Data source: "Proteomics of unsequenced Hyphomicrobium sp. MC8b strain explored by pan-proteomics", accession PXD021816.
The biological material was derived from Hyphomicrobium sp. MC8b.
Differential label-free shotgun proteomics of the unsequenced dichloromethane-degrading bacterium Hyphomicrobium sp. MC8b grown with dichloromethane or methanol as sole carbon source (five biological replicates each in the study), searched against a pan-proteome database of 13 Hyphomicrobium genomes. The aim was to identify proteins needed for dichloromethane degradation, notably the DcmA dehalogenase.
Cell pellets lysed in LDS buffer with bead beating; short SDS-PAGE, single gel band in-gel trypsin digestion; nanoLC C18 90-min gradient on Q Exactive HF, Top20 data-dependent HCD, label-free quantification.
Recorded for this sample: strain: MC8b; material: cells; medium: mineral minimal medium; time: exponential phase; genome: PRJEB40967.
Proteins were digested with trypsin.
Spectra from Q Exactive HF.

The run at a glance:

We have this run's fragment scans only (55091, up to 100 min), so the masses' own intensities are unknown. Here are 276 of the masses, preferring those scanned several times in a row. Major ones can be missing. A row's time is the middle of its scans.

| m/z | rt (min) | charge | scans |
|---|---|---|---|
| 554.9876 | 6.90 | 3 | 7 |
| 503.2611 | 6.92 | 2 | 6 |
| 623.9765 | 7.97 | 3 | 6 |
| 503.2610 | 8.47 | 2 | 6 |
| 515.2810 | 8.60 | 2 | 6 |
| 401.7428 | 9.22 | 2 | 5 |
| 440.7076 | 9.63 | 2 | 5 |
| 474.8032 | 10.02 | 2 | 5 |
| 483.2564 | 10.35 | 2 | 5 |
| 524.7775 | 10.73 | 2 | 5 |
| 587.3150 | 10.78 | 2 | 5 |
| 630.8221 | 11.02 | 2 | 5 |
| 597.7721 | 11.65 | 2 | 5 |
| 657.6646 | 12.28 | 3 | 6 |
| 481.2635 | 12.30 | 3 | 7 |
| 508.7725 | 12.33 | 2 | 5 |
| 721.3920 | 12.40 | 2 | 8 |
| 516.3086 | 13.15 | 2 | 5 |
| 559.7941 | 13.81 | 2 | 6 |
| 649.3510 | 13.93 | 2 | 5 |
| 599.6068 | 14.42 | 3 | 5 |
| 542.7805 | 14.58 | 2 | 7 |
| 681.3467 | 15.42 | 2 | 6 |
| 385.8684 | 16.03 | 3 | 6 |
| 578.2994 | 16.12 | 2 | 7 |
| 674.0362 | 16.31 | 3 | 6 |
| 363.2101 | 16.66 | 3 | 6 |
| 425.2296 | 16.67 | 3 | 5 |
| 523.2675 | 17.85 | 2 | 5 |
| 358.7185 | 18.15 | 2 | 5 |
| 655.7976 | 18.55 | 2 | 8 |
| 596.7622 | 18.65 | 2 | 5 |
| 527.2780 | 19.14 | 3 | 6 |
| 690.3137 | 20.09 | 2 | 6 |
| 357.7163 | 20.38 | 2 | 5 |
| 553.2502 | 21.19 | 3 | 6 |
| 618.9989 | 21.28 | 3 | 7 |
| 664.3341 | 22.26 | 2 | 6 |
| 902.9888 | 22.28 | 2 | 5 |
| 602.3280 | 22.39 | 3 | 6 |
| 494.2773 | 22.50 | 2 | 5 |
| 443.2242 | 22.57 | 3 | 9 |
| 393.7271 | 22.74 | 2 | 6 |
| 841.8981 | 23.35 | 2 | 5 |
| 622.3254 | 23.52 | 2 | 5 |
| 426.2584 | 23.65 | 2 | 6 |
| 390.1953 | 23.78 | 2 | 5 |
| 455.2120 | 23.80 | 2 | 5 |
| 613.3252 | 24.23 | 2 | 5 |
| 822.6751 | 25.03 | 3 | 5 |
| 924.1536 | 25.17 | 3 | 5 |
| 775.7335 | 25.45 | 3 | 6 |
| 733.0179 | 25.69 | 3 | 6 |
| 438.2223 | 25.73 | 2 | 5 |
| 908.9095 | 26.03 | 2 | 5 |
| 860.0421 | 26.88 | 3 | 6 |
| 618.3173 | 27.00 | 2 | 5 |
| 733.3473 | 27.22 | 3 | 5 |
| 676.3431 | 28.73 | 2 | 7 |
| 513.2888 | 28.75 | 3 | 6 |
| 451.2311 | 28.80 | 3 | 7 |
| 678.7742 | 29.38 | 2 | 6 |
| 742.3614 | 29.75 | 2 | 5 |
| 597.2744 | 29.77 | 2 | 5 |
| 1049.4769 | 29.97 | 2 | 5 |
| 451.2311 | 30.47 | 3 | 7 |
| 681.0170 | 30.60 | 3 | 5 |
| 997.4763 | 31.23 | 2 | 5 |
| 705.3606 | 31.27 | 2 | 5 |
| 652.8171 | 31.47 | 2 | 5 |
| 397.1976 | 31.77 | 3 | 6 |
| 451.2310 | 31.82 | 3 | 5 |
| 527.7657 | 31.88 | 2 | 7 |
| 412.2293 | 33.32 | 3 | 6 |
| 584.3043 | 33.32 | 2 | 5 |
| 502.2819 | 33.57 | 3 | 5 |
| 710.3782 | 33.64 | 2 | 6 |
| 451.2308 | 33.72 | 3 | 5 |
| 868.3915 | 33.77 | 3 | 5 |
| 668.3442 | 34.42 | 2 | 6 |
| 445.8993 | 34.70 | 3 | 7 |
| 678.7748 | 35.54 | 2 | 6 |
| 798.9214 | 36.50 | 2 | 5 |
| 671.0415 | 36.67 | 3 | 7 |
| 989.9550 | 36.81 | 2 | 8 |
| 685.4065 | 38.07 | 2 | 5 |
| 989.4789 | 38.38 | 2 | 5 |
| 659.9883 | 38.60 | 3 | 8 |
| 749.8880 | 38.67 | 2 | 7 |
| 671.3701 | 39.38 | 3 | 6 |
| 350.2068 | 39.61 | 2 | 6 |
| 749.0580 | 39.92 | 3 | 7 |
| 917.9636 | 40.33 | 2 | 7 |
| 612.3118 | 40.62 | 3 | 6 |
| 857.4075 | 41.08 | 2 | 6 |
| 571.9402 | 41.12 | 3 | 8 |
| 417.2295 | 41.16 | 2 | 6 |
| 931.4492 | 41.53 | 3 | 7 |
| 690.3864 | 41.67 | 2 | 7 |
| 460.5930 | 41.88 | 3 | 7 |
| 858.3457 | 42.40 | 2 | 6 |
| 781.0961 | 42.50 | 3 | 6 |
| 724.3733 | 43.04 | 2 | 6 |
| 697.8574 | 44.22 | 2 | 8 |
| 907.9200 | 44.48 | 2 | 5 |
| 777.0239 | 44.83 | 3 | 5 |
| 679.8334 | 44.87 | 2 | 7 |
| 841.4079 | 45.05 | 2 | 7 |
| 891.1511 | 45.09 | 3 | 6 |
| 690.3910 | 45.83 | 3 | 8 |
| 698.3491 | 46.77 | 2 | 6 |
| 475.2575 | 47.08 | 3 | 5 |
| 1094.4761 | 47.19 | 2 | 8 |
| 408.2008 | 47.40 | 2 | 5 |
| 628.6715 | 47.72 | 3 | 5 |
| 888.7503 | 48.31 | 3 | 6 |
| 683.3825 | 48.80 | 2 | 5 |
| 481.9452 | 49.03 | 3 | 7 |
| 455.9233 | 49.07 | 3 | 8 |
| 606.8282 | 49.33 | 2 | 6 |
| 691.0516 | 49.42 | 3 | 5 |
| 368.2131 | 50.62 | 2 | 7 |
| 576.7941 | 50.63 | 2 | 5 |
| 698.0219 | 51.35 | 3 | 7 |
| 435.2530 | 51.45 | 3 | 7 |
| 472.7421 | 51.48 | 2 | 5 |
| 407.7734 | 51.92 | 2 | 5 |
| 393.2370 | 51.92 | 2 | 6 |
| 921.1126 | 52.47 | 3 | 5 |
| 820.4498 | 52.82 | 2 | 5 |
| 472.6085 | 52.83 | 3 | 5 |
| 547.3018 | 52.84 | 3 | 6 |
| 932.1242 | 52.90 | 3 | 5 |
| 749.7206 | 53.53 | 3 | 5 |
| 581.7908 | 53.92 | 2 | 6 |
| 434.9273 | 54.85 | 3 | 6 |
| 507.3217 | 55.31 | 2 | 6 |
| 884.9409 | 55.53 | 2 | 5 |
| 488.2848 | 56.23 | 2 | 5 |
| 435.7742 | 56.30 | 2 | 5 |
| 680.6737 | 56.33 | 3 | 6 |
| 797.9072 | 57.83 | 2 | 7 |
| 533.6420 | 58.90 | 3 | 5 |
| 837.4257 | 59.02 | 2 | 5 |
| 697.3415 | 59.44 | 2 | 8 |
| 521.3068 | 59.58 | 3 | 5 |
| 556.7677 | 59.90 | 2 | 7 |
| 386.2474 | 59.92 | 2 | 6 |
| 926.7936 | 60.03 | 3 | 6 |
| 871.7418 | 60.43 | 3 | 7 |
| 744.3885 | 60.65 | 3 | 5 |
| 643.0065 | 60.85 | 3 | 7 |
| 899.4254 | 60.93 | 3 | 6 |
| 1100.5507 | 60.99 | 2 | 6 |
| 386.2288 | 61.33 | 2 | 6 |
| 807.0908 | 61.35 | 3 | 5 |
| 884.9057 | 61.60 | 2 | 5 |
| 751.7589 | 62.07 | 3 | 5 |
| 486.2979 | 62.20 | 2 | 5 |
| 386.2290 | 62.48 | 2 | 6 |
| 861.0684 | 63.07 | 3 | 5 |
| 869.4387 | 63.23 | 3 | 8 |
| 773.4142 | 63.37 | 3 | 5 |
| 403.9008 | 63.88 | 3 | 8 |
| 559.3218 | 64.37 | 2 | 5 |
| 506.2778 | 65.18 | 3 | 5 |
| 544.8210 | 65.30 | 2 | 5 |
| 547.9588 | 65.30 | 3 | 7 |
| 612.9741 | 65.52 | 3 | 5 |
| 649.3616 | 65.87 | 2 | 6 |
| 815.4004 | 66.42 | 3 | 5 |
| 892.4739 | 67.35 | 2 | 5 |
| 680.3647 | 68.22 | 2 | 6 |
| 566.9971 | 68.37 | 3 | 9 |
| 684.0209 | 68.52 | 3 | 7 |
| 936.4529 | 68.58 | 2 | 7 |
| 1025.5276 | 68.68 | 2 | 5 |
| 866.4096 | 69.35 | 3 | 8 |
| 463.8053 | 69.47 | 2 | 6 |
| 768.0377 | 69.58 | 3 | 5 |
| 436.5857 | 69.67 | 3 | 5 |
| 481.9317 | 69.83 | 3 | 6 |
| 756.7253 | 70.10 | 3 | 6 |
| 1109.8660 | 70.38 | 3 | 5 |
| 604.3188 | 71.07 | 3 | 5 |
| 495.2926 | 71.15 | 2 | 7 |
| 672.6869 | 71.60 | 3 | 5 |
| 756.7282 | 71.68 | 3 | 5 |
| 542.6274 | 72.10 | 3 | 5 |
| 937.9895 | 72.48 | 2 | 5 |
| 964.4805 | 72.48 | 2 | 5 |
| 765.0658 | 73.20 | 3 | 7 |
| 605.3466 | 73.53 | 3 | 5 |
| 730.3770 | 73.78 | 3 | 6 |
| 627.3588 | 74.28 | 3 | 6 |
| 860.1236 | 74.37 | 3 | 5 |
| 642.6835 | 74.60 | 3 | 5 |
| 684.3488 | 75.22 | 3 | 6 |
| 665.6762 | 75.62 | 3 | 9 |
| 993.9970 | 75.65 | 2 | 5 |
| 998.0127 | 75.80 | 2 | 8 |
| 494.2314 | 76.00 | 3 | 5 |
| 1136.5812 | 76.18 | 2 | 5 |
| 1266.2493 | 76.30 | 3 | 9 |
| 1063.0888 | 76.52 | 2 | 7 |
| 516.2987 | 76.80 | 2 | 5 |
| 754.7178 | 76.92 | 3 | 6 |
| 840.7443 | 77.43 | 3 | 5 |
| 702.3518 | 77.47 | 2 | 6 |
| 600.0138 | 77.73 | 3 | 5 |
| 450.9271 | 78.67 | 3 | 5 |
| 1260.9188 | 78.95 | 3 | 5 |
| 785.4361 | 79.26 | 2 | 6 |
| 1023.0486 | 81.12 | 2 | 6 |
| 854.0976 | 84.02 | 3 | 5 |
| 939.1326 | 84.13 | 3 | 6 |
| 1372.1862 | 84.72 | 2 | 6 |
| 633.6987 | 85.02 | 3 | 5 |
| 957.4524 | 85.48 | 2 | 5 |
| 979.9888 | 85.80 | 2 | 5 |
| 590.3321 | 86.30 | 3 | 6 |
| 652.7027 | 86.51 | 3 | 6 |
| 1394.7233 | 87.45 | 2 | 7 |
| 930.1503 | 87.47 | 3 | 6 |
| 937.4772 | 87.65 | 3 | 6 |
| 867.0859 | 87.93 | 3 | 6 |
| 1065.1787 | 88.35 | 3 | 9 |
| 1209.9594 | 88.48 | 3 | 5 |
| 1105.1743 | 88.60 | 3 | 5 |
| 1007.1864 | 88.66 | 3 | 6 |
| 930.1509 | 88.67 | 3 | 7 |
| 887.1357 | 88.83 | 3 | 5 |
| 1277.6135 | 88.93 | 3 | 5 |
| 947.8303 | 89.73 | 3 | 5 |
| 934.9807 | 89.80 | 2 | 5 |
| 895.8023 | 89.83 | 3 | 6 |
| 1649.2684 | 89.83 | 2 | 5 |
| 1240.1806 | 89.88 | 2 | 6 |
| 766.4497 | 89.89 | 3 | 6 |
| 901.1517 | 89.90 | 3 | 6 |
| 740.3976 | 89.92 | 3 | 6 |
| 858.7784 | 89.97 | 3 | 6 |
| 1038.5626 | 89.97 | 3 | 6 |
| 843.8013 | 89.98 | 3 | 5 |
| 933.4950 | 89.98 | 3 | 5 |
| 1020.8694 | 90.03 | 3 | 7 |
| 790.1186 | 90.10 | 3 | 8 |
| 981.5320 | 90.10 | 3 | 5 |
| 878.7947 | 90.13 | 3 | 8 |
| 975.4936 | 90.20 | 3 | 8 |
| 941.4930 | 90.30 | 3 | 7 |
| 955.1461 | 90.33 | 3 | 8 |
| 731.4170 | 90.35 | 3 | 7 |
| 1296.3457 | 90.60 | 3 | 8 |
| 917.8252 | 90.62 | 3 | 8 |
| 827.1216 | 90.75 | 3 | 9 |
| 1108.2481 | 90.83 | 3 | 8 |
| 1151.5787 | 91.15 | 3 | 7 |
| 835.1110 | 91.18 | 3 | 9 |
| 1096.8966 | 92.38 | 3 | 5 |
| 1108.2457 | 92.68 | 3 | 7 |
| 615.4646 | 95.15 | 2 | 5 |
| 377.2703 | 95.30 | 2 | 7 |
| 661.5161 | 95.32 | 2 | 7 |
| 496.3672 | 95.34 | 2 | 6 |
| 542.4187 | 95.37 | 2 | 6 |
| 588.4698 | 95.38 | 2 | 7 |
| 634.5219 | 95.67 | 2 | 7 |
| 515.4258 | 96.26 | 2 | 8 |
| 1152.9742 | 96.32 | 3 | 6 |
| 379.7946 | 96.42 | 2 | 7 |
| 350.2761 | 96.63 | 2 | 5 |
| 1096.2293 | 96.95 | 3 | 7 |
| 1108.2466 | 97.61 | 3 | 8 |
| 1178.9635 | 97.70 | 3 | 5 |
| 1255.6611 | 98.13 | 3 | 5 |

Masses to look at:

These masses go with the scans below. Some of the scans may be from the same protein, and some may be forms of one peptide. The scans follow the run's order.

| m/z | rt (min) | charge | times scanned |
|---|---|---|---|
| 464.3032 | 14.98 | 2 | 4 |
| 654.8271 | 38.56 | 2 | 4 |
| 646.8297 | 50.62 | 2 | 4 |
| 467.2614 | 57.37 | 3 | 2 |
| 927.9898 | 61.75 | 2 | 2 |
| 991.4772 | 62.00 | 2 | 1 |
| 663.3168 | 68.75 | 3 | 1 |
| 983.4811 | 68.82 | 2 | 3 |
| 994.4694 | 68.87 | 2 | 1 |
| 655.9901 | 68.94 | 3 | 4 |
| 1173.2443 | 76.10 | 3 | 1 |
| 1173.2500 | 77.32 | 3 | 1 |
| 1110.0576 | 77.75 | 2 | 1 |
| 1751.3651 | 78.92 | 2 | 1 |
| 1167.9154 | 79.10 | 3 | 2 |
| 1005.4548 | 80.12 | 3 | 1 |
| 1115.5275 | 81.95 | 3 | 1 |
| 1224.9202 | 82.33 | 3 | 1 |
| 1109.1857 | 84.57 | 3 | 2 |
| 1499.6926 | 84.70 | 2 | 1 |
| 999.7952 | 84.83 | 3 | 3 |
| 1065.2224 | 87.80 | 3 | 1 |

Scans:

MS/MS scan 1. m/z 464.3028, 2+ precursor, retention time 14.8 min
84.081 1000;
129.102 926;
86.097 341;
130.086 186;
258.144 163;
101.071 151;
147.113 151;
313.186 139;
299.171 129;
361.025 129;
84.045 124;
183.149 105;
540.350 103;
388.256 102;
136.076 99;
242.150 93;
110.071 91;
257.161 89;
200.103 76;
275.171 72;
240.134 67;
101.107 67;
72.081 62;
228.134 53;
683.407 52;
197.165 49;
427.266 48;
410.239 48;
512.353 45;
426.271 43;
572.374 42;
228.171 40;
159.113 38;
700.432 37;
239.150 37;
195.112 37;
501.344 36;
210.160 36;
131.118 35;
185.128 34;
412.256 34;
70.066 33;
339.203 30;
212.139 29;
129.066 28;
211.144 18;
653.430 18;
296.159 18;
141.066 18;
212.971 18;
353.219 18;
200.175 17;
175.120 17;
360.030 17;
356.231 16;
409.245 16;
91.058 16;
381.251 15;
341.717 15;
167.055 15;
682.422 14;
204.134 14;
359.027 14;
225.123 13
Best hit: KVQAILQK
ID confidence: 0.99
Source protein: a variant or close relative of ATP synthase subunit beta (atpD, A0A1I7NTC5, Hyphomicrobium facile)
Interpreted peaks: 72.08: imm(V); 84.05: imm(Q-NH3); 84.08: imm(K-NH3); 86.10: imm(L/I); 101.07: imm(Q); 101.11: a1; 129.10: y1-H2O; 130.09: y1-NH3; 147.11: y1; 200.18: a2; 210.16: b2-H2O; 211.14: b2-NH3; 228.17: b2; 257.16: y2-H2O; 258.14: y2-NH3; 275.17: y2; 299.17: VQA internal; 313.19: QAI internal; 339.20: b3-NH3; 356.23: b3; 388.26: y3; 410.24: b4-NH3; 412.26: VQAI internal; 426.27: QAIL internal; 427.27: b4; 501.34: y4; 512.35: a5; 540.35: b5; 572.37: y5; 653.43: b6; 683.41: y6-NH3; 700.43: y6

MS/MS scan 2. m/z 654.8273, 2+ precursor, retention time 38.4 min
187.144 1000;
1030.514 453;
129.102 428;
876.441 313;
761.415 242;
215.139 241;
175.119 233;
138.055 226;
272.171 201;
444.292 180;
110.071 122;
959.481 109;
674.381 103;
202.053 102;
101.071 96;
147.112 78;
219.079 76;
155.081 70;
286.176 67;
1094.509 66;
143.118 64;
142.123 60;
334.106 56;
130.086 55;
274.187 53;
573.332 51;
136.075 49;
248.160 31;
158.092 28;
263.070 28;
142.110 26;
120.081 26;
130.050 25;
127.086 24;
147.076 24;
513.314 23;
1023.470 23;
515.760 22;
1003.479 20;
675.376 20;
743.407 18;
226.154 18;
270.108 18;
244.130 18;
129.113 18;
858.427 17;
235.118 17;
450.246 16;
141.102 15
Best hit: TIAM(+15.99)DSTEGLVR
ID confidence: 0.99
Source protein: ATP synthase subunit beta (atpD, A0A1I7NTC5, Hyphomicrobium facile)
Interpreted peaks: 129.11: imm(R); 158.09: y1-NH3; 175.12: y1; 187.14: a2; 215.14: b2; 219.08: AM(+15.99) internal; 263.07: M(+15.99)D internal; 274.19: y2; 286.18: b3; 334.11: AM(+15.99)D internal; 444.29: y4; 573.33: y5; 674.38: y6; 743.41: y7-H2O; 761.42: y7; 858.43: y8-H2O; 876.44: y8; 959.48: y9-CH4SO; 1023.47: y9; 1030.51: y10-CH4SO; 1094.51: y10

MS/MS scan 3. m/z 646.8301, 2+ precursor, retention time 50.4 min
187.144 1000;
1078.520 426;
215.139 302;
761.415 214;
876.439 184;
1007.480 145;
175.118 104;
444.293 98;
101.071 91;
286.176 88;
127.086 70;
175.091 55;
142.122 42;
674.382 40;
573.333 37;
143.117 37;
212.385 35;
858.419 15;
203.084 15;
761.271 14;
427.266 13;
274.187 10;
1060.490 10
Against scan 2, this peptide measures about 15.99 Da lighter. Shared peaks include that scan's b3, y1, y2, y4, y5, y6, y7 and y8. Moved by the same mass: that scan's y9 to 1007.48, y10 to 1078.52.
Best hit: TIAMDSTEGLVR
ID confidence: 0.99
Source protein: ATP synthase subunit beta (atpD, A0A1I7NTC5, Hyphomicrobium facile)
Interpreted peaks: 175.09: AM-CO internal; 175.12: y1; 187.14: a2; 203.08: AM internal; 215.14: b2; 274.19: y2; 286.18: b3; 427.27: y4-NH3; 444.29: y4; 573.33: y5; 674.38: y6; 761.42: y7; 876.44: y8; 1007.48: y9; 1078.52: y10

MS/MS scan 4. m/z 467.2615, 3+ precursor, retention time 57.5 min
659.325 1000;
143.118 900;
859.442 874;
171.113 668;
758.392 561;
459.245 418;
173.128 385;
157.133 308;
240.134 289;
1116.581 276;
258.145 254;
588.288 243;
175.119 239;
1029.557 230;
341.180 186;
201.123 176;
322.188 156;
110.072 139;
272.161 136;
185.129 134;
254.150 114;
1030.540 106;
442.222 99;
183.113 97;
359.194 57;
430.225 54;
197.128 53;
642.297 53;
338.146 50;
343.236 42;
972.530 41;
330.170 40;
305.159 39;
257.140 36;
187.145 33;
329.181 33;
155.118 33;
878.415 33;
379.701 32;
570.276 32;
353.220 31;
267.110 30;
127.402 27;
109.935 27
Best hit: VALSGLTVAEHFR
ID confidence: 0.99
Source protein: ATP synthase subunit beta (atpD, A0A1I7NTC5, Hyphomicrobium facile)
Interpreted peaks: 110.07: imm(H); 143.12: a2; 157.13: AL-CO internal; 171.11: b2; 173.13: LS-CO internal; 175.12: y1; 183.11: LS-H2O internal; 185.13: AL internal; 201.12: LS internal; 240.13: LSG-H2O internal; 254.15: ALS-H2O internal; 258.15: LSG internal; 267.11: EH internal; 272.16: ALS internal; 305.16: y2-NH3; 322.19: y2; 329.18: ALSG internal; 330.17: y5++; 338.15: AEH internal; 353.22: b4-H2O; 359.19: SGLT internal; 379.70: y6++; 430.23: y7++; 442.22: y3-NH3; 459.25: y3; 570.28: y4-H2O; 588.29: y4; 642.30: y5-NH3; 659.33: y5; 758.39: y6; 859.44: y7; 972.53: y8; 1029.56: y9; 1116.58: y10

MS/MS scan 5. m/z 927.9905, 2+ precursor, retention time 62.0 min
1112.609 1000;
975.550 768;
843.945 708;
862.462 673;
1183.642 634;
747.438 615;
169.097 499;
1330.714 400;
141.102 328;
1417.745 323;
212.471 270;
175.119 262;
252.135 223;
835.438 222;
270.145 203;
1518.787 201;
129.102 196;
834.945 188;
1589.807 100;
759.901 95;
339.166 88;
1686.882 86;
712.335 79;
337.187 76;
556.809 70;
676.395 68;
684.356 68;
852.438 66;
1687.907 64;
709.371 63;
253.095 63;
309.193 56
Best hit: PAPATSFAHLDATTVLSR
ID confidence: 0.99
Source protein: a variant or close relative of ATP synthase subunit beta (atpD, A0A1I7NTC5, Hyphomicrobium facile)
Interpreted peaks: 141.10: a2; 169.10: b2; 175.12: y1; 252.14: PAT-H2O internal; 270.15: PAT internal; 309.19: a4; 337.19: b4; 556.81: y10++; 676.40: y6; 709.37: y13++; 747.44: y7; 759.90: y14++; 834.95: y16-H2O++; 835.44: y16-NH3++; 843.95: y16++; 862.46: y8; 975.55: y9; 1112.61: y10; 1183.64: y11; 1330.71: y12; 1417.75: y13; 1518.79: y14; 1686.88: y16

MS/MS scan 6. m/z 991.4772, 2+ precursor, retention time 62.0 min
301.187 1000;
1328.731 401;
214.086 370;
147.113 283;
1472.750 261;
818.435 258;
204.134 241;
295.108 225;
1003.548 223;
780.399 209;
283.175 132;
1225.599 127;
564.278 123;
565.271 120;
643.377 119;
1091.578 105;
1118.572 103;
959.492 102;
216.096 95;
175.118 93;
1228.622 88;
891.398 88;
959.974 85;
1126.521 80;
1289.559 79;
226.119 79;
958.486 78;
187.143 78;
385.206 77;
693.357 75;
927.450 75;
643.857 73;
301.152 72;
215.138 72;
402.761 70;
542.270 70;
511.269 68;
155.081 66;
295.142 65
Best hit: FM(+15.99)SQPFHVAEVFTGSPGK
ID confidence: 0.90
Source protein: ATP synthase subunit beta (atpD, A0A1I7NTC5, Hyphomicrobium facile)
Interpreted peaks: 147.11: y1; 204.13: y2; 283.18: y3-H2O; 295.11: b2; 301.19: y3; 693.36: y7; 1091.58: y11; 1225.60: b11-CH4SO; 1228.62: y12; 1472.75: y14

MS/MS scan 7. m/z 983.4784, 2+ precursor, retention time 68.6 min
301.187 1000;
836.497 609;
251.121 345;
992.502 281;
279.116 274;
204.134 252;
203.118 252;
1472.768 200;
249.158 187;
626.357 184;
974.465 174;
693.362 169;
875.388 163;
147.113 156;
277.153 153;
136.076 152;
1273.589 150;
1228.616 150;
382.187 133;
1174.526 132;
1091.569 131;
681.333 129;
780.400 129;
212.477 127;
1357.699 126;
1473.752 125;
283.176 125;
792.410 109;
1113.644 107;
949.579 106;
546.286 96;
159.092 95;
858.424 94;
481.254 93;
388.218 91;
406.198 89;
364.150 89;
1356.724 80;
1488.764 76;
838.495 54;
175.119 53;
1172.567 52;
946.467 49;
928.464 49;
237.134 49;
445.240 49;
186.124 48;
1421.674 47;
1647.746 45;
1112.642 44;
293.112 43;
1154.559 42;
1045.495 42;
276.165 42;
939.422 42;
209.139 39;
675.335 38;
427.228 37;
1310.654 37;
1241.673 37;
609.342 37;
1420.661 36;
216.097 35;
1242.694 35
Relative to scan 6, this peptide measures about 16.00 Da lighter. Shared peaks include scan 6's y1, y2, y3, y7, y11, y12 and y14. Shifted by that mass: scan 6's b2 to 279.12.
Best hit: FMSQPFHVAEVFTGSPGK
ID confidence: 0.99
Source protein: ATP synthase subunit beta (atpD, A0A1I7NTC5, Hyphomicrobium facile)
Interpreted peaks: 147.11: y1; 186.12: y2-H2O; 204.13: y2; 209.14: HV-CO internal; 216.10: SQ internal; 237.13: HV internal; 251.12: a2; 279.12: b2; 283.18: y3-H2O; 301.19: y3; 382.19: PFH internal; 388.22: y4; 427.23: y5-H2O; 445.24: y5; 481.25: PFHV internal; 546.29: y6; 675.34: y7-H2O; 681.33: PFHVAE internal; 693.36: y7; 792.41: y8; 875.39: b7; 974.47: b8; 992.50: y10; 1045.50: b9; 1091.57: y11; 1174.53: b10; 1228.62: y12; 1273.59: b11; 1357.70: y13-H2O; 1420.66: b12; 1421.67: b12 isotope; 1472.77: y14; 1647.75: b15-H2O

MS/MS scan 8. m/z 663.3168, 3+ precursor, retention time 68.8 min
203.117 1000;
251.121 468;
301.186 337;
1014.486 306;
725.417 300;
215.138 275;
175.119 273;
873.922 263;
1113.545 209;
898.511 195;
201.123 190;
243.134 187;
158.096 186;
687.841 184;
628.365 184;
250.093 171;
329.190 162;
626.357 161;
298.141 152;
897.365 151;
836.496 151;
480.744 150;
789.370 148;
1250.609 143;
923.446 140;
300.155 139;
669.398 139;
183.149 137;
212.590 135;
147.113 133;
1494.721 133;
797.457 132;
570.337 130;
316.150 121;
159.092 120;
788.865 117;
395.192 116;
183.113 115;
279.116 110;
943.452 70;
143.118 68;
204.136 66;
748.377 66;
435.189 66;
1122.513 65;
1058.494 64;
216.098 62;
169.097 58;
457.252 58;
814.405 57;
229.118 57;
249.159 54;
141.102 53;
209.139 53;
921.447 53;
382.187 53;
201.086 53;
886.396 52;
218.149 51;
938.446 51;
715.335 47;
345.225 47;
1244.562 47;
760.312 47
Best hit: not identified

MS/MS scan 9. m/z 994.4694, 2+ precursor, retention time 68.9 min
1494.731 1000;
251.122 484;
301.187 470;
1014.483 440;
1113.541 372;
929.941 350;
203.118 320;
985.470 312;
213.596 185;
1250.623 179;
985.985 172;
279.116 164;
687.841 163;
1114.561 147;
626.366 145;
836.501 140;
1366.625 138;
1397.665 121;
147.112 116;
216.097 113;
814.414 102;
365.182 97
Best hit: FMSQPFHVAEVFTGSPGK with a sodium ion in place of a proton (+21.982 Da); the site is not settled
ID confidence: 0.40
Source protein: ATP synthase subunit beta (atpD, A0A1I7NTC5, Hyphomicrobium facile), if the peptide is right
Interpreted peaks: 147.11: y1; 216.10: SQ internal; 251.12: a2; 279.12: b2; 301.19: y3; 985.47: prec-H2O++; 1014.48: y10; 1113.54: y11; 1250.62: y12; 1397.67: y13; 1494.73: y14

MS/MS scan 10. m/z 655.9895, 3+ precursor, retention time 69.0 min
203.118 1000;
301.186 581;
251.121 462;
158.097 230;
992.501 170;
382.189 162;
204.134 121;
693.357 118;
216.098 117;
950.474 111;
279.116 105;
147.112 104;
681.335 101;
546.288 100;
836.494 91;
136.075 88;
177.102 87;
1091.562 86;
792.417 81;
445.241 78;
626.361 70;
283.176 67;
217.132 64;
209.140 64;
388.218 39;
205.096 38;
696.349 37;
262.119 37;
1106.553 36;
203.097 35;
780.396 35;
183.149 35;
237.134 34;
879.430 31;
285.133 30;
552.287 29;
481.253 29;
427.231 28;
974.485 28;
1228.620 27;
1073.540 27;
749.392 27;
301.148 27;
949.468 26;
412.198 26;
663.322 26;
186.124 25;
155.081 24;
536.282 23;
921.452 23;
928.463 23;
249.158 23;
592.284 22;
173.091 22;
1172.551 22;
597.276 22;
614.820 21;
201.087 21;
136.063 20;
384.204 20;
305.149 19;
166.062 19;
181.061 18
Same neutral mass as scan 7, at another charge and at about the same time. The peaks in common include that scan's y4, y5, y6, y7, y8, y10, y11 and y12.
Best hit: FMSQPFHVAEVFTGSPGK
ID confidence: 0.99
Source protein: ATP synthase subunit beta (atpD, A0A1I7NTC5, Hyphomicrobium facile)
Interpreted peaks: 147.11: y1; 155.08: PG internal; 173.09: AE-CO internal; 186.12: y2-H2O; 201.09: AE internal; 204.13: y2; 209.14: HV-CO internal; 216.10: SQ internal; 237.13: HV internal; 251.12: a2; 279.12: b2; 283.18: y3-H2O; 285.13: FH internal; 301.19: y3; 382.19: PFH internal; 384.20: FHV internal; 388.22: y4; 427.23: y5-H2O; 445.24: y5; 481.25: PFHV internal; 546.29: y6; 614.82: y12++; 681.34: PFHVAE internal; 693.36: y7; 792.42: y8; 921.45: y9; 974.49: y10-H2O; 992.50: y10; 1091.56: y11; 1228.62: y12

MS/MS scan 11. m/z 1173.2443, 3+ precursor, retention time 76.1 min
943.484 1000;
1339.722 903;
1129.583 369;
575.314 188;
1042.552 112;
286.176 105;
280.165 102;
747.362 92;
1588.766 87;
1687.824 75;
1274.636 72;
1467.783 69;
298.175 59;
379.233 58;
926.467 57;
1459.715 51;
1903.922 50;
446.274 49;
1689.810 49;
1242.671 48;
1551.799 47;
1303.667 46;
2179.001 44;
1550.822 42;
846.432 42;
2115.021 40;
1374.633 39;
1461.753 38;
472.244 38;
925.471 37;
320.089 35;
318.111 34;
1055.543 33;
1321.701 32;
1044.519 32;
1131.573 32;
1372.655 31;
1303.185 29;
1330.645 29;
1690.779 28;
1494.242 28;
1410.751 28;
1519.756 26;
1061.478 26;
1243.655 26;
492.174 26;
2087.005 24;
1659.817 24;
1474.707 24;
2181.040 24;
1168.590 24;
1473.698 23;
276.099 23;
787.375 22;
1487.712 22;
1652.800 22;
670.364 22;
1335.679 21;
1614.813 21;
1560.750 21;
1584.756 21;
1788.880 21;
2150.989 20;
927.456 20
Best hit: unassigned

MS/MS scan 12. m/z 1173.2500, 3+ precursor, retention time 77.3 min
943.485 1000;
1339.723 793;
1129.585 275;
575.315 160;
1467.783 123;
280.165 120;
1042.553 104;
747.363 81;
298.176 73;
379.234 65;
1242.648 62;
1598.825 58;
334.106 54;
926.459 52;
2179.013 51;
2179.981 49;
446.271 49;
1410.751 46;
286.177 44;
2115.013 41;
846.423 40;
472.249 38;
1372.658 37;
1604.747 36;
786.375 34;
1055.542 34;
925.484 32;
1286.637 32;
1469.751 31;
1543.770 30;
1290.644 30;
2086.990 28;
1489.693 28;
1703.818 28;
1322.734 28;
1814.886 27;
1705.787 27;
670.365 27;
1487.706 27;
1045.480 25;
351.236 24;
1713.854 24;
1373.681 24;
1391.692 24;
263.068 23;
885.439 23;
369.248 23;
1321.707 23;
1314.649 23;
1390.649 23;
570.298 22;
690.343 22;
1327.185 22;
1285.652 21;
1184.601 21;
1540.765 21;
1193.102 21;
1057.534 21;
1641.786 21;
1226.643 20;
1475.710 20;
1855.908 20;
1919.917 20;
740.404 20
Best hit: unknown

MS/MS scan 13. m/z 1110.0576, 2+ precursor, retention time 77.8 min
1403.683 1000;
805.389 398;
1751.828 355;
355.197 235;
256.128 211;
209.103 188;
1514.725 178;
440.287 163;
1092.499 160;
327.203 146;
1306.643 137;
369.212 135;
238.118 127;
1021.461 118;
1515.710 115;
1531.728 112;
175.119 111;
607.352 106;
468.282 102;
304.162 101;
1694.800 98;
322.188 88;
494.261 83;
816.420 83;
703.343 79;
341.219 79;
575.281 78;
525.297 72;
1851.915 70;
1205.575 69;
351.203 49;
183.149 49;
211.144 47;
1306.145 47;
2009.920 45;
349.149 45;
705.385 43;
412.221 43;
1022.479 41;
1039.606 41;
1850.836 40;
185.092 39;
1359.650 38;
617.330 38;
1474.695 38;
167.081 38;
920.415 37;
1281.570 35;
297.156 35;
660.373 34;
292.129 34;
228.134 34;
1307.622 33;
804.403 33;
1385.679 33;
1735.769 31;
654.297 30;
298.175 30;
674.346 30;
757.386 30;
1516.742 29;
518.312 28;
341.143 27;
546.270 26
Best hit: IPSAVGYQPTLATDMGALQ(+0.98)ER
ID confidence: 0.95
Source protein: ATP synthase subunit beta (atpD, A0A1I7NTC5, Hyphomicrobium facile)
Interpreted peaks: 167.08: PS-H2O internal; 175.12: y1; 183.15: a2; 185.09: PS internal; 211.14: b2; 228.13: AVG internal; 238.12: PSA-H2O internal; 256.13: PSA internal; 292.13: YQ internal; 298.18: b3; 304.16: y2; 341.22: a4; 349.15: GYQ internal; 351.20: b4-H2O; 355.20: PSAV internal; 369.21: b4; 412.22: PSAVG internal; 440.29: a5; 468.28: b5; 525.30: b6; 575.28: PSAVGY internal; 617.33: y5; 674.35: y6; 805.39: y7; 816.42: b8; 920.42: y8; 1021.46: y9; 1092.50: y10; 1205.58: y11; 1306.64: y12; 1385.68: y13-H2O; 1403.68: y13; 1514.73: y14-NH3; 1531.73: y14; 1694.80: y15; 1751.83: y16

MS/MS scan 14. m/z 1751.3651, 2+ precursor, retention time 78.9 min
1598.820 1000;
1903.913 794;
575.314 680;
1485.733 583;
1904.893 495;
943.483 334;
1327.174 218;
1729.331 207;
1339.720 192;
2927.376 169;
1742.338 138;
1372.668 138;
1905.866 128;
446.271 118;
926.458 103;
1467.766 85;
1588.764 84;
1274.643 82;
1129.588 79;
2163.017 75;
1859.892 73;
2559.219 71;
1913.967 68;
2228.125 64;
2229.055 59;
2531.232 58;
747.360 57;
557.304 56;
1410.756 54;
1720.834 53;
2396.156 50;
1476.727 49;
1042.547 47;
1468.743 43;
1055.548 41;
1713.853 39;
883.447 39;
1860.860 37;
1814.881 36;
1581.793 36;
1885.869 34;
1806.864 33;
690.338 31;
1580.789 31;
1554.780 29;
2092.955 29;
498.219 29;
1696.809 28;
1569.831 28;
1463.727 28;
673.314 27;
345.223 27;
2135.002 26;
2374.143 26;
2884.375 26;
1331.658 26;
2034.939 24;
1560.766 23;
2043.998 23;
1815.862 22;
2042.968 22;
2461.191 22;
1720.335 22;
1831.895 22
Best hit: TIAMDSTEGLVRGQEVSDT(+27.99)GSPISVPVGDETLGR
ID confidence: 0.15
Competing matches: TIAMDSTEGLVRGQEVSDTGS(+27.99)PISVPVGDETLGR 0.10; TIAMDSTEGLVRGQEVS(+27.99)DTGSPISVPVGDETLGR 0.10
Source protein: ATP synthase subunit beta (atpD, A0A1I7NTC5, Hyphomicrobium facile), if the peptide is right
Interpreted peaks (first sequence): 345.22: y3; 446.27: y4; 498.22: PVGDE internal; 557.30: y5-H2O; 575.31: y5; 673.31: y6-NH3; 690.34: y6; 747.36: y7; 926.46: y9-NH3; 943.48: y9; 1042.55: y10; 1129.59: y11; 1274.64: b12; 1327.17: y26++; 1331.66: b13; 1339.72: y13; 1476.73: y29-H2O++; 1485.73: y29++; 1560.77: a15; 1588.76: b15; 1742.34: prec-H2O++; 1814.88: y18; 1913.97: y19; 2042.97: y20; 2135.00: a21; 2163.02: b21; 2531.23: a25; 2559.22: b25; 2927.38: b29

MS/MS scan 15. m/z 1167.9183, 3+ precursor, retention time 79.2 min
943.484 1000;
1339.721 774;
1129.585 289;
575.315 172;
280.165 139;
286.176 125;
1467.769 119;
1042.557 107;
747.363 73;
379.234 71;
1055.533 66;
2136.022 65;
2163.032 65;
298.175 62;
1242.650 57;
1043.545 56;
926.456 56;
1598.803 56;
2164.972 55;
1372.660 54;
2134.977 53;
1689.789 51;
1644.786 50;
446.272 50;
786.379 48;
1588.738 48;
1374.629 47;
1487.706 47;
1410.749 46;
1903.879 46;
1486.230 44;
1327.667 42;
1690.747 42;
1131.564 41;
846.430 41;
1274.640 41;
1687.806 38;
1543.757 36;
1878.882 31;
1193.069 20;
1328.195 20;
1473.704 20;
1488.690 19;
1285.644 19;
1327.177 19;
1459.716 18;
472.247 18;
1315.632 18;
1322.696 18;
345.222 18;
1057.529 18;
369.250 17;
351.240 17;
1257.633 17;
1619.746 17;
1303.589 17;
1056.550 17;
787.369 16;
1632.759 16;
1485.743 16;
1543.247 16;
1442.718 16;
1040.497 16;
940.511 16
Best hit: TIAMDSTEGLVRGQE(+14.02)VSD(+14.02)TGSPISVPVGDETLGR
ID confidence: 0.35
Source protein: ATP synthase subunit beta (atpD, A0A1I7NTC5, Hyphomicrobium facile), if the peptide is right
Interpreted peaks: 280.17: SPI-H2O internal; 286.18: b3; 298.18: SPI internal; 345.22: y3; 446.27: y4; 472.25: y9++; 575.32: y5; 747.36: y7; 846.43: y8; 926.46: y9-NH3; 943.48: y9; 1042.56: y10; 1129.59: y11; 1274.64: b12; 1322.70: y13-NH3; 1327.18: y26++; 1327.67: y26++ isotope; 1339.72: y13; 1459.72: b14; 1485.74: y29++; 2163.03: b21

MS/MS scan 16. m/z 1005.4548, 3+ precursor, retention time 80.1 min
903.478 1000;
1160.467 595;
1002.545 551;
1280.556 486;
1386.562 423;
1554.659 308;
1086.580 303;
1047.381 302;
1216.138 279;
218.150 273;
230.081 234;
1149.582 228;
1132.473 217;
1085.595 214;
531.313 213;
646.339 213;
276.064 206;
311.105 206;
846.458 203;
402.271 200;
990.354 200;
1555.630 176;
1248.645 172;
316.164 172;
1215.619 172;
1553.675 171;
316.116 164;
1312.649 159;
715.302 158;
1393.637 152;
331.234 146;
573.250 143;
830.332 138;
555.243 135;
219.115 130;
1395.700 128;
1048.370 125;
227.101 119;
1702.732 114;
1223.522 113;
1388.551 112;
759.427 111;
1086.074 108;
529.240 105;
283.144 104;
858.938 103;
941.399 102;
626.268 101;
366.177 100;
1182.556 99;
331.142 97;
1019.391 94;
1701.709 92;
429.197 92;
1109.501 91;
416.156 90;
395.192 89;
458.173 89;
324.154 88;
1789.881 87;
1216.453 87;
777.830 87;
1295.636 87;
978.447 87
Best hit: GLC(+57.02)N(+0.98)GEYDHLPEPAFYM(+15.99)VGSIDEAIAK via the M+1 peak
ID confidence: 0.90
Source protein: ATP synthase subunit beta (atpD, A0A1I7NTC5, Hyphomicrobium facile)
Interpreted peaks: 218.15: y2; 227.10: PE internal; 276.06: C(+57.02)N(+0.98) internal; 311.11: YM(+15.99) internal; 316.12: DEA internal; 316.16: PAF internal; 324.15: PEP internal; 331.14: b3; 331.23: y3; 366.18: DHL internal; 395.19: PEPA internal; 402.27: y4; 416.16: YDH internal; 429.20: IDEA internal; 458.17: FYM(+15.99) internal; 529.24: YDHL internal; 531.31: y5; 626.27: PAFYM(+15.99) internal; 646.34: y6; 759.43: y7; 777.83: b14++; 846.46: y8; 903.48: y9; 1002.55: y10; 1019.39: a9; 1047.38: b9; 1132.47: a10; 1149.58: y11; 1160.47: b10; 1182.56: y21-H2O++; 1248.65: y12-CH4SO; 1312.65: y12; 1386.56: b12; 1554.66: b14; 1701.71: b15

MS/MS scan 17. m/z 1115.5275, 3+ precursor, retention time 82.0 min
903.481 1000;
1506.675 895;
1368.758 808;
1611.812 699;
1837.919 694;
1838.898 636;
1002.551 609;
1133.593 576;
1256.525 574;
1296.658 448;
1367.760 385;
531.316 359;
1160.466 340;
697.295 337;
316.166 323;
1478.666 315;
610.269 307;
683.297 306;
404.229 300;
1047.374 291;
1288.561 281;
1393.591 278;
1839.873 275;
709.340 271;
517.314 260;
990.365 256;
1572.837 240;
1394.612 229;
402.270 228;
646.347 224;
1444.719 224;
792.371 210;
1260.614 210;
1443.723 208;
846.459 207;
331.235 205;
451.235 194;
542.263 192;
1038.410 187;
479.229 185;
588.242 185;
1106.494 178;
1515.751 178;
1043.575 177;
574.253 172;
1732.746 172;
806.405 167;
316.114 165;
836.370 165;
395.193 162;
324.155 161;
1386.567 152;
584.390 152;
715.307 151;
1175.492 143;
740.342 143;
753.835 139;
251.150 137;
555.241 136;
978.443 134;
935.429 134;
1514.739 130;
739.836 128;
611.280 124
Best hit: AFKGLC(+57.02)N(+0.98)GEYDHLPEPAFYMVGSIDEAIAK via the M+1 peak
ID confidence: 0.90
Source protein: ATP synthase subunit beta (atpD, A0A1I7NTC5, Hyphomicrobium facile)
Interpreted peaks: 251.15: HL internal; 316.11: DEA internal; 316.17: PAF internal; 324.16: PEP internal; 331.24: y3; 395.19: PEPA internal; 402.27: y4; 404.23: b4; 479.23: PAFY internal; 517.31: b5; 531.32: y5; 542.26: PEPAF internal; 610.27: PAFYM internal; 646.35: y6; 697.30: b12++; 709.34: PAFYMV internal; 753.84: b13++; 792.37: b7; 806.41: y15++; 846.46: y8; 903.48: y9; 978.44: b9; 1002.55: y10; 1133.59: y11; 1256.53: b11; 1296.66: y12; 1393.59: b12; 1443.72: y13; 1444.72: y13 isotope; 1506.68: b13; 1514.74: y14; 1515.75: y14 isotope; 1611.81: y15; 1732.75: b15; 1837.92: y17

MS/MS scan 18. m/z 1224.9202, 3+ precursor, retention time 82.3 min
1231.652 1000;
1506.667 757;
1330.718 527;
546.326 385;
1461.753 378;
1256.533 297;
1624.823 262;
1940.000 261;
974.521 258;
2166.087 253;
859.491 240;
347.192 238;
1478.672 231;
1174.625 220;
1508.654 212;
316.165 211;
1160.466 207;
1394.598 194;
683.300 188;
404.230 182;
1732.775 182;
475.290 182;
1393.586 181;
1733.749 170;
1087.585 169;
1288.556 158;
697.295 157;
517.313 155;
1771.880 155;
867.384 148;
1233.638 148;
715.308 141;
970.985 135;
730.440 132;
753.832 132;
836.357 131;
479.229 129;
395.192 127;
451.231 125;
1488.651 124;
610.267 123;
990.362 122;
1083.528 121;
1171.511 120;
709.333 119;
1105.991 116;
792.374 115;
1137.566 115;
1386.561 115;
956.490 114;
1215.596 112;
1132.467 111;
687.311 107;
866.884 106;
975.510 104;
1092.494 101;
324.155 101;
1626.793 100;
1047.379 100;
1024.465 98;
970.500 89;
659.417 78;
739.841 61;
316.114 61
Best hit: AFKGLC(+57.02)N(+0.98)GEYDHLPEPAFYMVGSIDEAIAKAEK via the M+1 peak
ID confidence: 0.90
Source protein: ATP synthase subunit beta (atpD, A0A1I7NTC5, Hyphomicrobium facile)
Interpreted peaks: 316.11: DEA internal; 316.17: PAF internal; 324.16: PEP internal; 347.19: y3; 395.19: PEPA internal; 404.23: b4; 475.29: y4; 479.23: PAFY internal; 517.31: b5; 546.33: y5; 610.27: PAFYM internal; 659.42: y6; 697.30: b12++; 709.33: PAFYMV internal; 730.44: y7; 753.83: b13++; 792.37: b7; 859.49: y8; 866.88: b15++; 867.38: b15++ isotope; 956.49: y9-H2O; 970.50: y18++; 974.52: y9; 1024.47: b18++; 1083.53: y20++; 1087.59: y10; 1105.99: b19++; 1171.51: b20++; 1174.63: y11; 1231.65: y12; 1256.53: b11; 1330.72: y13; 1393.59: b12; 1394.60: b12 isotope; 1461.75: y14; 1478.67: a13; 1488.65: b13-H2O; 1506.67: b13; 1624.82: y15; 1732.78: b15; 1771.88: y16; 1940.00: y18; 2166.09: y20

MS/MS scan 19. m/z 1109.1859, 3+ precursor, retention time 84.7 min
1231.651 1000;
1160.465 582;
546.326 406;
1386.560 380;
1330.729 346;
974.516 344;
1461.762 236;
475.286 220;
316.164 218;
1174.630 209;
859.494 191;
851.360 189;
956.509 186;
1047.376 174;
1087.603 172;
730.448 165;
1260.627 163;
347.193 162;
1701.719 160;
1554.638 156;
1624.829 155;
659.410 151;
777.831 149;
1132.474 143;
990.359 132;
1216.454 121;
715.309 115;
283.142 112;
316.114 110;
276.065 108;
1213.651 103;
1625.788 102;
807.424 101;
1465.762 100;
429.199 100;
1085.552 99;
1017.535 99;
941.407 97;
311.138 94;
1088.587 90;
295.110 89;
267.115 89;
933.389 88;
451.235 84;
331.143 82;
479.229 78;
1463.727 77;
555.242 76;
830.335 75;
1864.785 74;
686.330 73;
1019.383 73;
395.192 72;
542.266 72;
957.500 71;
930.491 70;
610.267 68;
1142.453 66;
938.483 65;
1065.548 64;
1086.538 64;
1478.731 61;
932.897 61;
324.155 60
Best hit: GLC(+57.02)N(+0.98)GEYDHLPEPAFYMVGSIDEAIAKAEK
ID confidence: 0.90
Source protein: ATP synthase subunit beta (atpD, A0A1I7NTC5, Hyphomicrobium facile)
Interpreted peaks: 267.12: YM-CO internal; 276.07: C(+57.02)N(+0.98) internal; 283.14: FY-CO internal; 295.11: YM internal; 311.14: FY internal; 316.11: DEA internal; 316.16: PAF internal; 324.16: PEP internal; 331.14: b3; 347.19: y3; 395.19: PEPA internal; 429.20: IDEA internal; 475.29: y4; 479.23: PAFY internal; 546.33: y5; 610.27: PAFYM internal; 659.41: y6; 730.45: y7; 777.83: b14++; 851.36: b15++; 859.49: y8; 932.90: b16++; 956.51: y9-H2O; 957.50: y9-NH3; 974.52: y9; 1019.38: a9; 1047.38: b9; 1087.60: y10; 1132.47: a10; 1142.45: b10-H2O; 1160.47: b10; 1174.63: y11; 1213.65: y12-H2O; 1231.65: y12; 1330.73: y13; 1386.56: b12; 1461.76: y14; 1554.64: b14; 1624.83: y15; 1701.72: b15; 1864.79: b16

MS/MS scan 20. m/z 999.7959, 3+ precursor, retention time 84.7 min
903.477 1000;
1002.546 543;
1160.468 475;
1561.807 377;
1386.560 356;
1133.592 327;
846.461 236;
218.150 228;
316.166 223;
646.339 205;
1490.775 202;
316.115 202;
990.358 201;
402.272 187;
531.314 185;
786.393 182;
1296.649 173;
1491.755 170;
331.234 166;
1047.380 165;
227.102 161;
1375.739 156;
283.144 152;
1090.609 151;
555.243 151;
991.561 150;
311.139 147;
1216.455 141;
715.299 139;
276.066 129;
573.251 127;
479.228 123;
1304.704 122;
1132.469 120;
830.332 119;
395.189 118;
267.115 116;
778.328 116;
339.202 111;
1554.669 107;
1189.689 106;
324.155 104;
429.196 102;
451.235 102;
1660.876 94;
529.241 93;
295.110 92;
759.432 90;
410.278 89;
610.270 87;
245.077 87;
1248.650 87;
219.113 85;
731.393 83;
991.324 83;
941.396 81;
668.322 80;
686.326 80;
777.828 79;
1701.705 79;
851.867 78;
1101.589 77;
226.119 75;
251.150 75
Against scan 19, the neutral mass is about 328.17 Da lighter. Shared peaks include scan 19's b9, b10, b12, b14++ and b15. Shifted by that mass: scan 19's y5 to 218.15 (y2 here), y6 to 331.23 (y3 here), y7 to 402.27 (y4 here), y8 to 531.31 (y5 here), y9 to 646.34 (y6 here).
Best hit: GLC(+57.02)N(+0.98)GEYDHLPEPAFYMVGSIDEAIAK
ID confidence: 0.90
Source protein: ATP synthase subunit beta (atpD, A0A1I7NTC5, Hyphomicrobium facile)
Interpreted peaks: 218.15: y2; 219.11: AF internal; 227.10: PE internal; 245.08: DE internal; 251.15: HL internal; 267.12: YM-CO internal; 276.07: C(+57.02)N(+0.98) internal; 283.14: FY-CO internal; 295.11: YM internal; 311.14: FY internal; 316.12: DEA internal; 316.17: PAF internal; 324.16: PEP internal; 331.23: y3; 395.19: PEPA internal; 402.27: y4; 429.20: IDEA internal; 479.23: PAFY internal; 529.24: YDHL internal; 531.31: y5; 610.27: PAFYM internal; 646.34: y6; 759.43: y7; 777.83: b14++; 778.33: b14++ isotope; 846.46: y8; 903.48: y9; 1002.55: y10; 1047.38: b9; 1132.47: a10; 1133.59: y11; 1160.47: b10; 1296.65: y12; 1386.56: b12; 1701.71: b15

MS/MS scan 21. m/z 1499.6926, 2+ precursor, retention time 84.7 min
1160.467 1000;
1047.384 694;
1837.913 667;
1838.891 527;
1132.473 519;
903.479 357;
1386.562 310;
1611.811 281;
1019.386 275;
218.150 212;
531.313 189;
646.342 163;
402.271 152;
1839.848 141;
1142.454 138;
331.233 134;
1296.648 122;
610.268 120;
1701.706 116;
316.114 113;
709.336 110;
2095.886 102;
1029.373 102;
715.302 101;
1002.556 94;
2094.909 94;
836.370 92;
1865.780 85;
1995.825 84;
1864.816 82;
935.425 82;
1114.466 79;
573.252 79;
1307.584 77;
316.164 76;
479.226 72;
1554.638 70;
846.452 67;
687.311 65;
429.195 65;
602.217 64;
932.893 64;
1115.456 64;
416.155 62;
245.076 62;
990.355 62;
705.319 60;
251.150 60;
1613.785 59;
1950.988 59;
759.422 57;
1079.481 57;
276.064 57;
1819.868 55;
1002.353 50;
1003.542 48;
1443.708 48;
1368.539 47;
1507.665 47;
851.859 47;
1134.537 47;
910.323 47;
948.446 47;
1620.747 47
Best hit: GLC(+57.02)N(+0.98)GEYDHLPEPAFYMVGSIDEAIAK via the M+1 peak
ID confidence: 0.90
Source protein: ATP synthase subunit beta (atpD, A0A1I7NTC5, Hyphomicrobium facile)
Interpreted peaks: 218.15: y2; 245.08: DE internal; 251.15: HL internal; 276.06: C(+57.02)N(+0.98) internal; 316.11: DEA internal; 316.16: PAF internal; 331.23: y3; 402.27: y4; 416.16: YDH internal; 429.20: IDEA internal; 479.23: PAFY internal; 531.31: y5; 610.27: PAFYM internal; 646.34: y6; 709.34: PAFYMV internal; 759.42: y7; 846.45: y8; 903.48: y9; 910.32: b8; 932.89: b16++; 1002.56: y10; 1019.39: a9; 1029.37: b9-H2O; 1047.38: b9; 1132.47: a10; 1142.45: b10-H2O; 1160.47: b10; 1296.65: y12; 1368.54: b12-H2O; 1386.56: b12; 1443.71: y13; 1554.64: b14; 1611.81: y15; 1701.71: b15; 1819.87: y17-H2O; 1837.91: y17; 1950.99: y18; 1995.83: b17; 2094.91: b18

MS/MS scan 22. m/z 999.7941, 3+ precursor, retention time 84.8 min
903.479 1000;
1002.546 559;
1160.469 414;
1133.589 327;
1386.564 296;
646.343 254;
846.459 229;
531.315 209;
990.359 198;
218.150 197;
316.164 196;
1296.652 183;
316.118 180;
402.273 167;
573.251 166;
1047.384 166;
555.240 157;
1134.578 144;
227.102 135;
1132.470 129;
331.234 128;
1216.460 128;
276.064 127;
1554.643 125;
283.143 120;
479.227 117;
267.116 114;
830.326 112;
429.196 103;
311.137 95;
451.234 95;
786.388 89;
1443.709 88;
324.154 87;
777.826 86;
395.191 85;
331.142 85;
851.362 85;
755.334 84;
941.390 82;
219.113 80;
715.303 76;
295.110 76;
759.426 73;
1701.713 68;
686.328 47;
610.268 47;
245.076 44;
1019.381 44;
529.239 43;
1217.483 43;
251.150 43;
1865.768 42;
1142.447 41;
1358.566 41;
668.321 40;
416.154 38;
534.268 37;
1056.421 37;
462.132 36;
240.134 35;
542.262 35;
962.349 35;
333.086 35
The same precursor as scan 20 and at about the same time. Recurring here: scan 20's y5, y6, y7, y8, y9, y10, y11 and y12.
Best hit: GLC(+57.02)N(+0.98)GEYDHLPEPAFYMVGSIDEAIAK
ID confidence: 0.90
Source protein: ATP synthase subunit beta (atpD, A0A1I7NTC5, Hyphomicrobium facile)
Interpreted peaks: 218.15: y2; 219.11: AF internal; 227.10: PE internal; 245.08: DE internal; 251.15: HL internal; 267.12: YM-CO internal; 276.06: C(+57.02)N(+0.98) internal; 283.14: FY-CO internal; 295.11: YM internal; 311.14: FY internal; 316.16: PAF internal; 324.15: PEP internal; 331.14: b3; 331.23: y3; 333.09: C(+57.02)N(+0.98)G internal; 395.19: PEPA internal; 402.27: y4; 416.15: YDH internal; 429.20: IDEA internal; 462.13: C(+57.02)N(+0.98)GE internal; 479.23: PAFY internal; 529.24: YDHL internal; 531.32: y5; 542.26: PEPAF internal; 610.27: PAFYM internal; 646.34: y6; 759.43: y7; 777.83: b14++; 846.46: y8; 851.36: b15++; 903.48: y9; 1002.55: y10; 1047.38: b9; 1132.47: a10; 1133.59: y11; 1142.45: b10-H2O; 1160.47: b10; 1296.65: y12; 1358.57: a12; 1386.56: b12; 1443.71: y13; 1554.64: b14; 1701.71: b15

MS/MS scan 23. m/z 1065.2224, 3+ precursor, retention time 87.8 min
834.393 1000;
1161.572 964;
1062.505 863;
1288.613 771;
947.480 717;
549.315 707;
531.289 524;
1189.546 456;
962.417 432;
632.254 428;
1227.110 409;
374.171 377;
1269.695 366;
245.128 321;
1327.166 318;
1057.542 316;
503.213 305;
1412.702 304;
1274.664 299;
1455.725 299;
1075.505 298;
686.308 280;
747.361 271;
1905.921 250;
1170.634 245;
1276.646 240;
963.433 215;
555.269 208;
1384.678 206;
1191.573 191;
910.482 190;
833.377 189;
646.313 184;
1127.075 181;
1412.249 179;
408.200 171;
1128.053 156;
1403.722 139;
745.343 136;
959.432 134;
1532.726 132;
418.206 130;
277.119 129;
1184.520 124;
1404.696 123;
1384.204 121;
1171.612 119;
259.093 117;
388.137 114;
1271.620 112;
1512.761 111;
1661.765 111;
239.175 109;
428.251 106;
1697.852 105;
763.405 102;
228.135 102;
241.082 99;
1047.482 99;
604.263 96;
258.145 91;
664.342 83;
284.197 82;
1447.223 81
Compared with scan 4, the neutral mass is about 1793.88 Da heavier. Shifted by that mass, divided by the ion's charge: that scan's y5++ to 1227.11 (y20++ here), y6++ to 1276.65 (y21++ here), y7++ to 1327.17 (y22++ here).
Best hit: VALSGLTVAEHFRDQGQDVLFFVDNIFR
ID confidence: 0.99
Source protein: ATP synthase subunit beta (atpD, A0A1I7NTC5, Hyphomicrobium facile)
Interpreted peaks: 258.15: LSG internal; 284.20: b3; 428.25: b5; 549.32: y4; 664.34: y5; 763.41: y6; 910.48: y7; 1057.54: y8; 1127.08: y18++; 1170.63: y9; 1191.57: y19++; 1227.11: y20++; 1269.70: y10; 1276.65: y21++; 1327.17: y22++; 1403.72: y24-NH3++; 1447.22: y25-NH3++; 1455.73: y25++; 1512.76: y12; 1697.85: y14

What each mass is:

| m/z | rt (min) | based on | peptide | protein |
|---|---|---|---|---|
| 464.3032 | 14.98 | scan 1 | KVQAILQK | a variant or close relative of atpD |
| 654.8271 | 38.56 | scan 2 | TIAM(+15.99)DSTEGLVR | atpD |
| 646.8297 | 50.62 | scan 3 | TIAMDSTEGLVR | atpD |
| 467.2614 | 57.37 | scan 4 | VALSGLTVAEHFR | atpD |
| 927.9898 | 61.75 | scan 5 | PAPATSFAHLDATTVLSR | a variant or close relative of atpD |
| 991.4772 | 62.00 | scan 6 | FM(+15.99)SQPFHVAEVFTGSPGK | atpD |
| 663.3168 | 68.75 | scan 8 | unknown | - |
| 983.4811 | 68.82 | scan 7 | FMSQPFHVAEVFTGSPGK | atpD |
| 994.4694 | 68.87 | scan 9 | FMSQPFHVAEVFTGSPGK and a sodium ion in place of a proton (+21.982 Da), position not fixed by the fragments (only a guess) | atpD, if the peptide is right |
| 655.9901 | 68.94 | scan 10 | FMSQPFHVAEVFTGSPGK | atpD |
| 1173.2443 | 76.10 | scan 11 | unknown | - |
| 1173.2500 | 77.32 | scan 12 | unknown | - |
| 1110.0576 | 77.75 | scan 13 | IPSAVGYQPTLATDMGALQ(+0.98)ER | atpD |
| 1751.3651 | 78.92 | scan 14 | TIAMDSTEGLVRGQEVSDT(+27.99)GSPISVPVGDETLGR (only a guess) | atpD, if the peptide is right |
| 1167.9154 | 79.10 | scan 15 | TIAMDSTEGLVRGQE(+14.02)VSD(+14.02)TGSPISVPVGDETLGR (only a guess) | atpD, if the peptide is right |
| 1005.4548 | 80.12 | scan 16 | GLC(+57.02)N(+0.98)GEYDHLPEPAFYM(+15.99)VGSIDEAIAK via the M+1 peak | atpD |
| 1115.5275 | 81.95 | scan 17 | AFKGLC(+57.02)N(+0.98)GEYDHLPEPAFYMVGSIDEAIAK via the M+1 peak | atpD |
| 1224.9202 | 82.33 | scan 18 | AFKGLC(+57.02)N(+0.98)GEYDHLPEPAFYMVGSIDEAIAKAEK via the M+1 peak | atpD |
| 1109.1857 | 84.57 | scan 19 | GLC(+57.02)N(+0.98)GEYDHLPEPAFYMVGSIDEAIAKAEK | atpD |
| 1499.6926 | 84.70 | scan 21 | GLC(+57.02)N(+0.98)GEYDHLPEPAFYMVGSIDEAIAK via the M+1 peak | atpD |
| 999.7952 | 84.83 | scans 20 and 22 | GLC(+57.02)N(+0.98)GEYDHLPEPAFYMVGSIDEAIAK | atpD |
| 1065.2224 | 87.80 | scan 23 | VALSGLTVAEHFRDQGQDVLFFVDNIFR | atpD |

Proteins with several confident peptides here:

- Scans 1, 2, 3, 4, 5, 6, 7, 10, 13, 16, 17, 18, 19, 20, 21, 22 and 23: 11 peptides of ATP synthase subunit beta (atpD, A0A1I7NTC5, Hyphomicrobium facile) or of its close relatives. Scans 9, 14 and 15 may belong here too.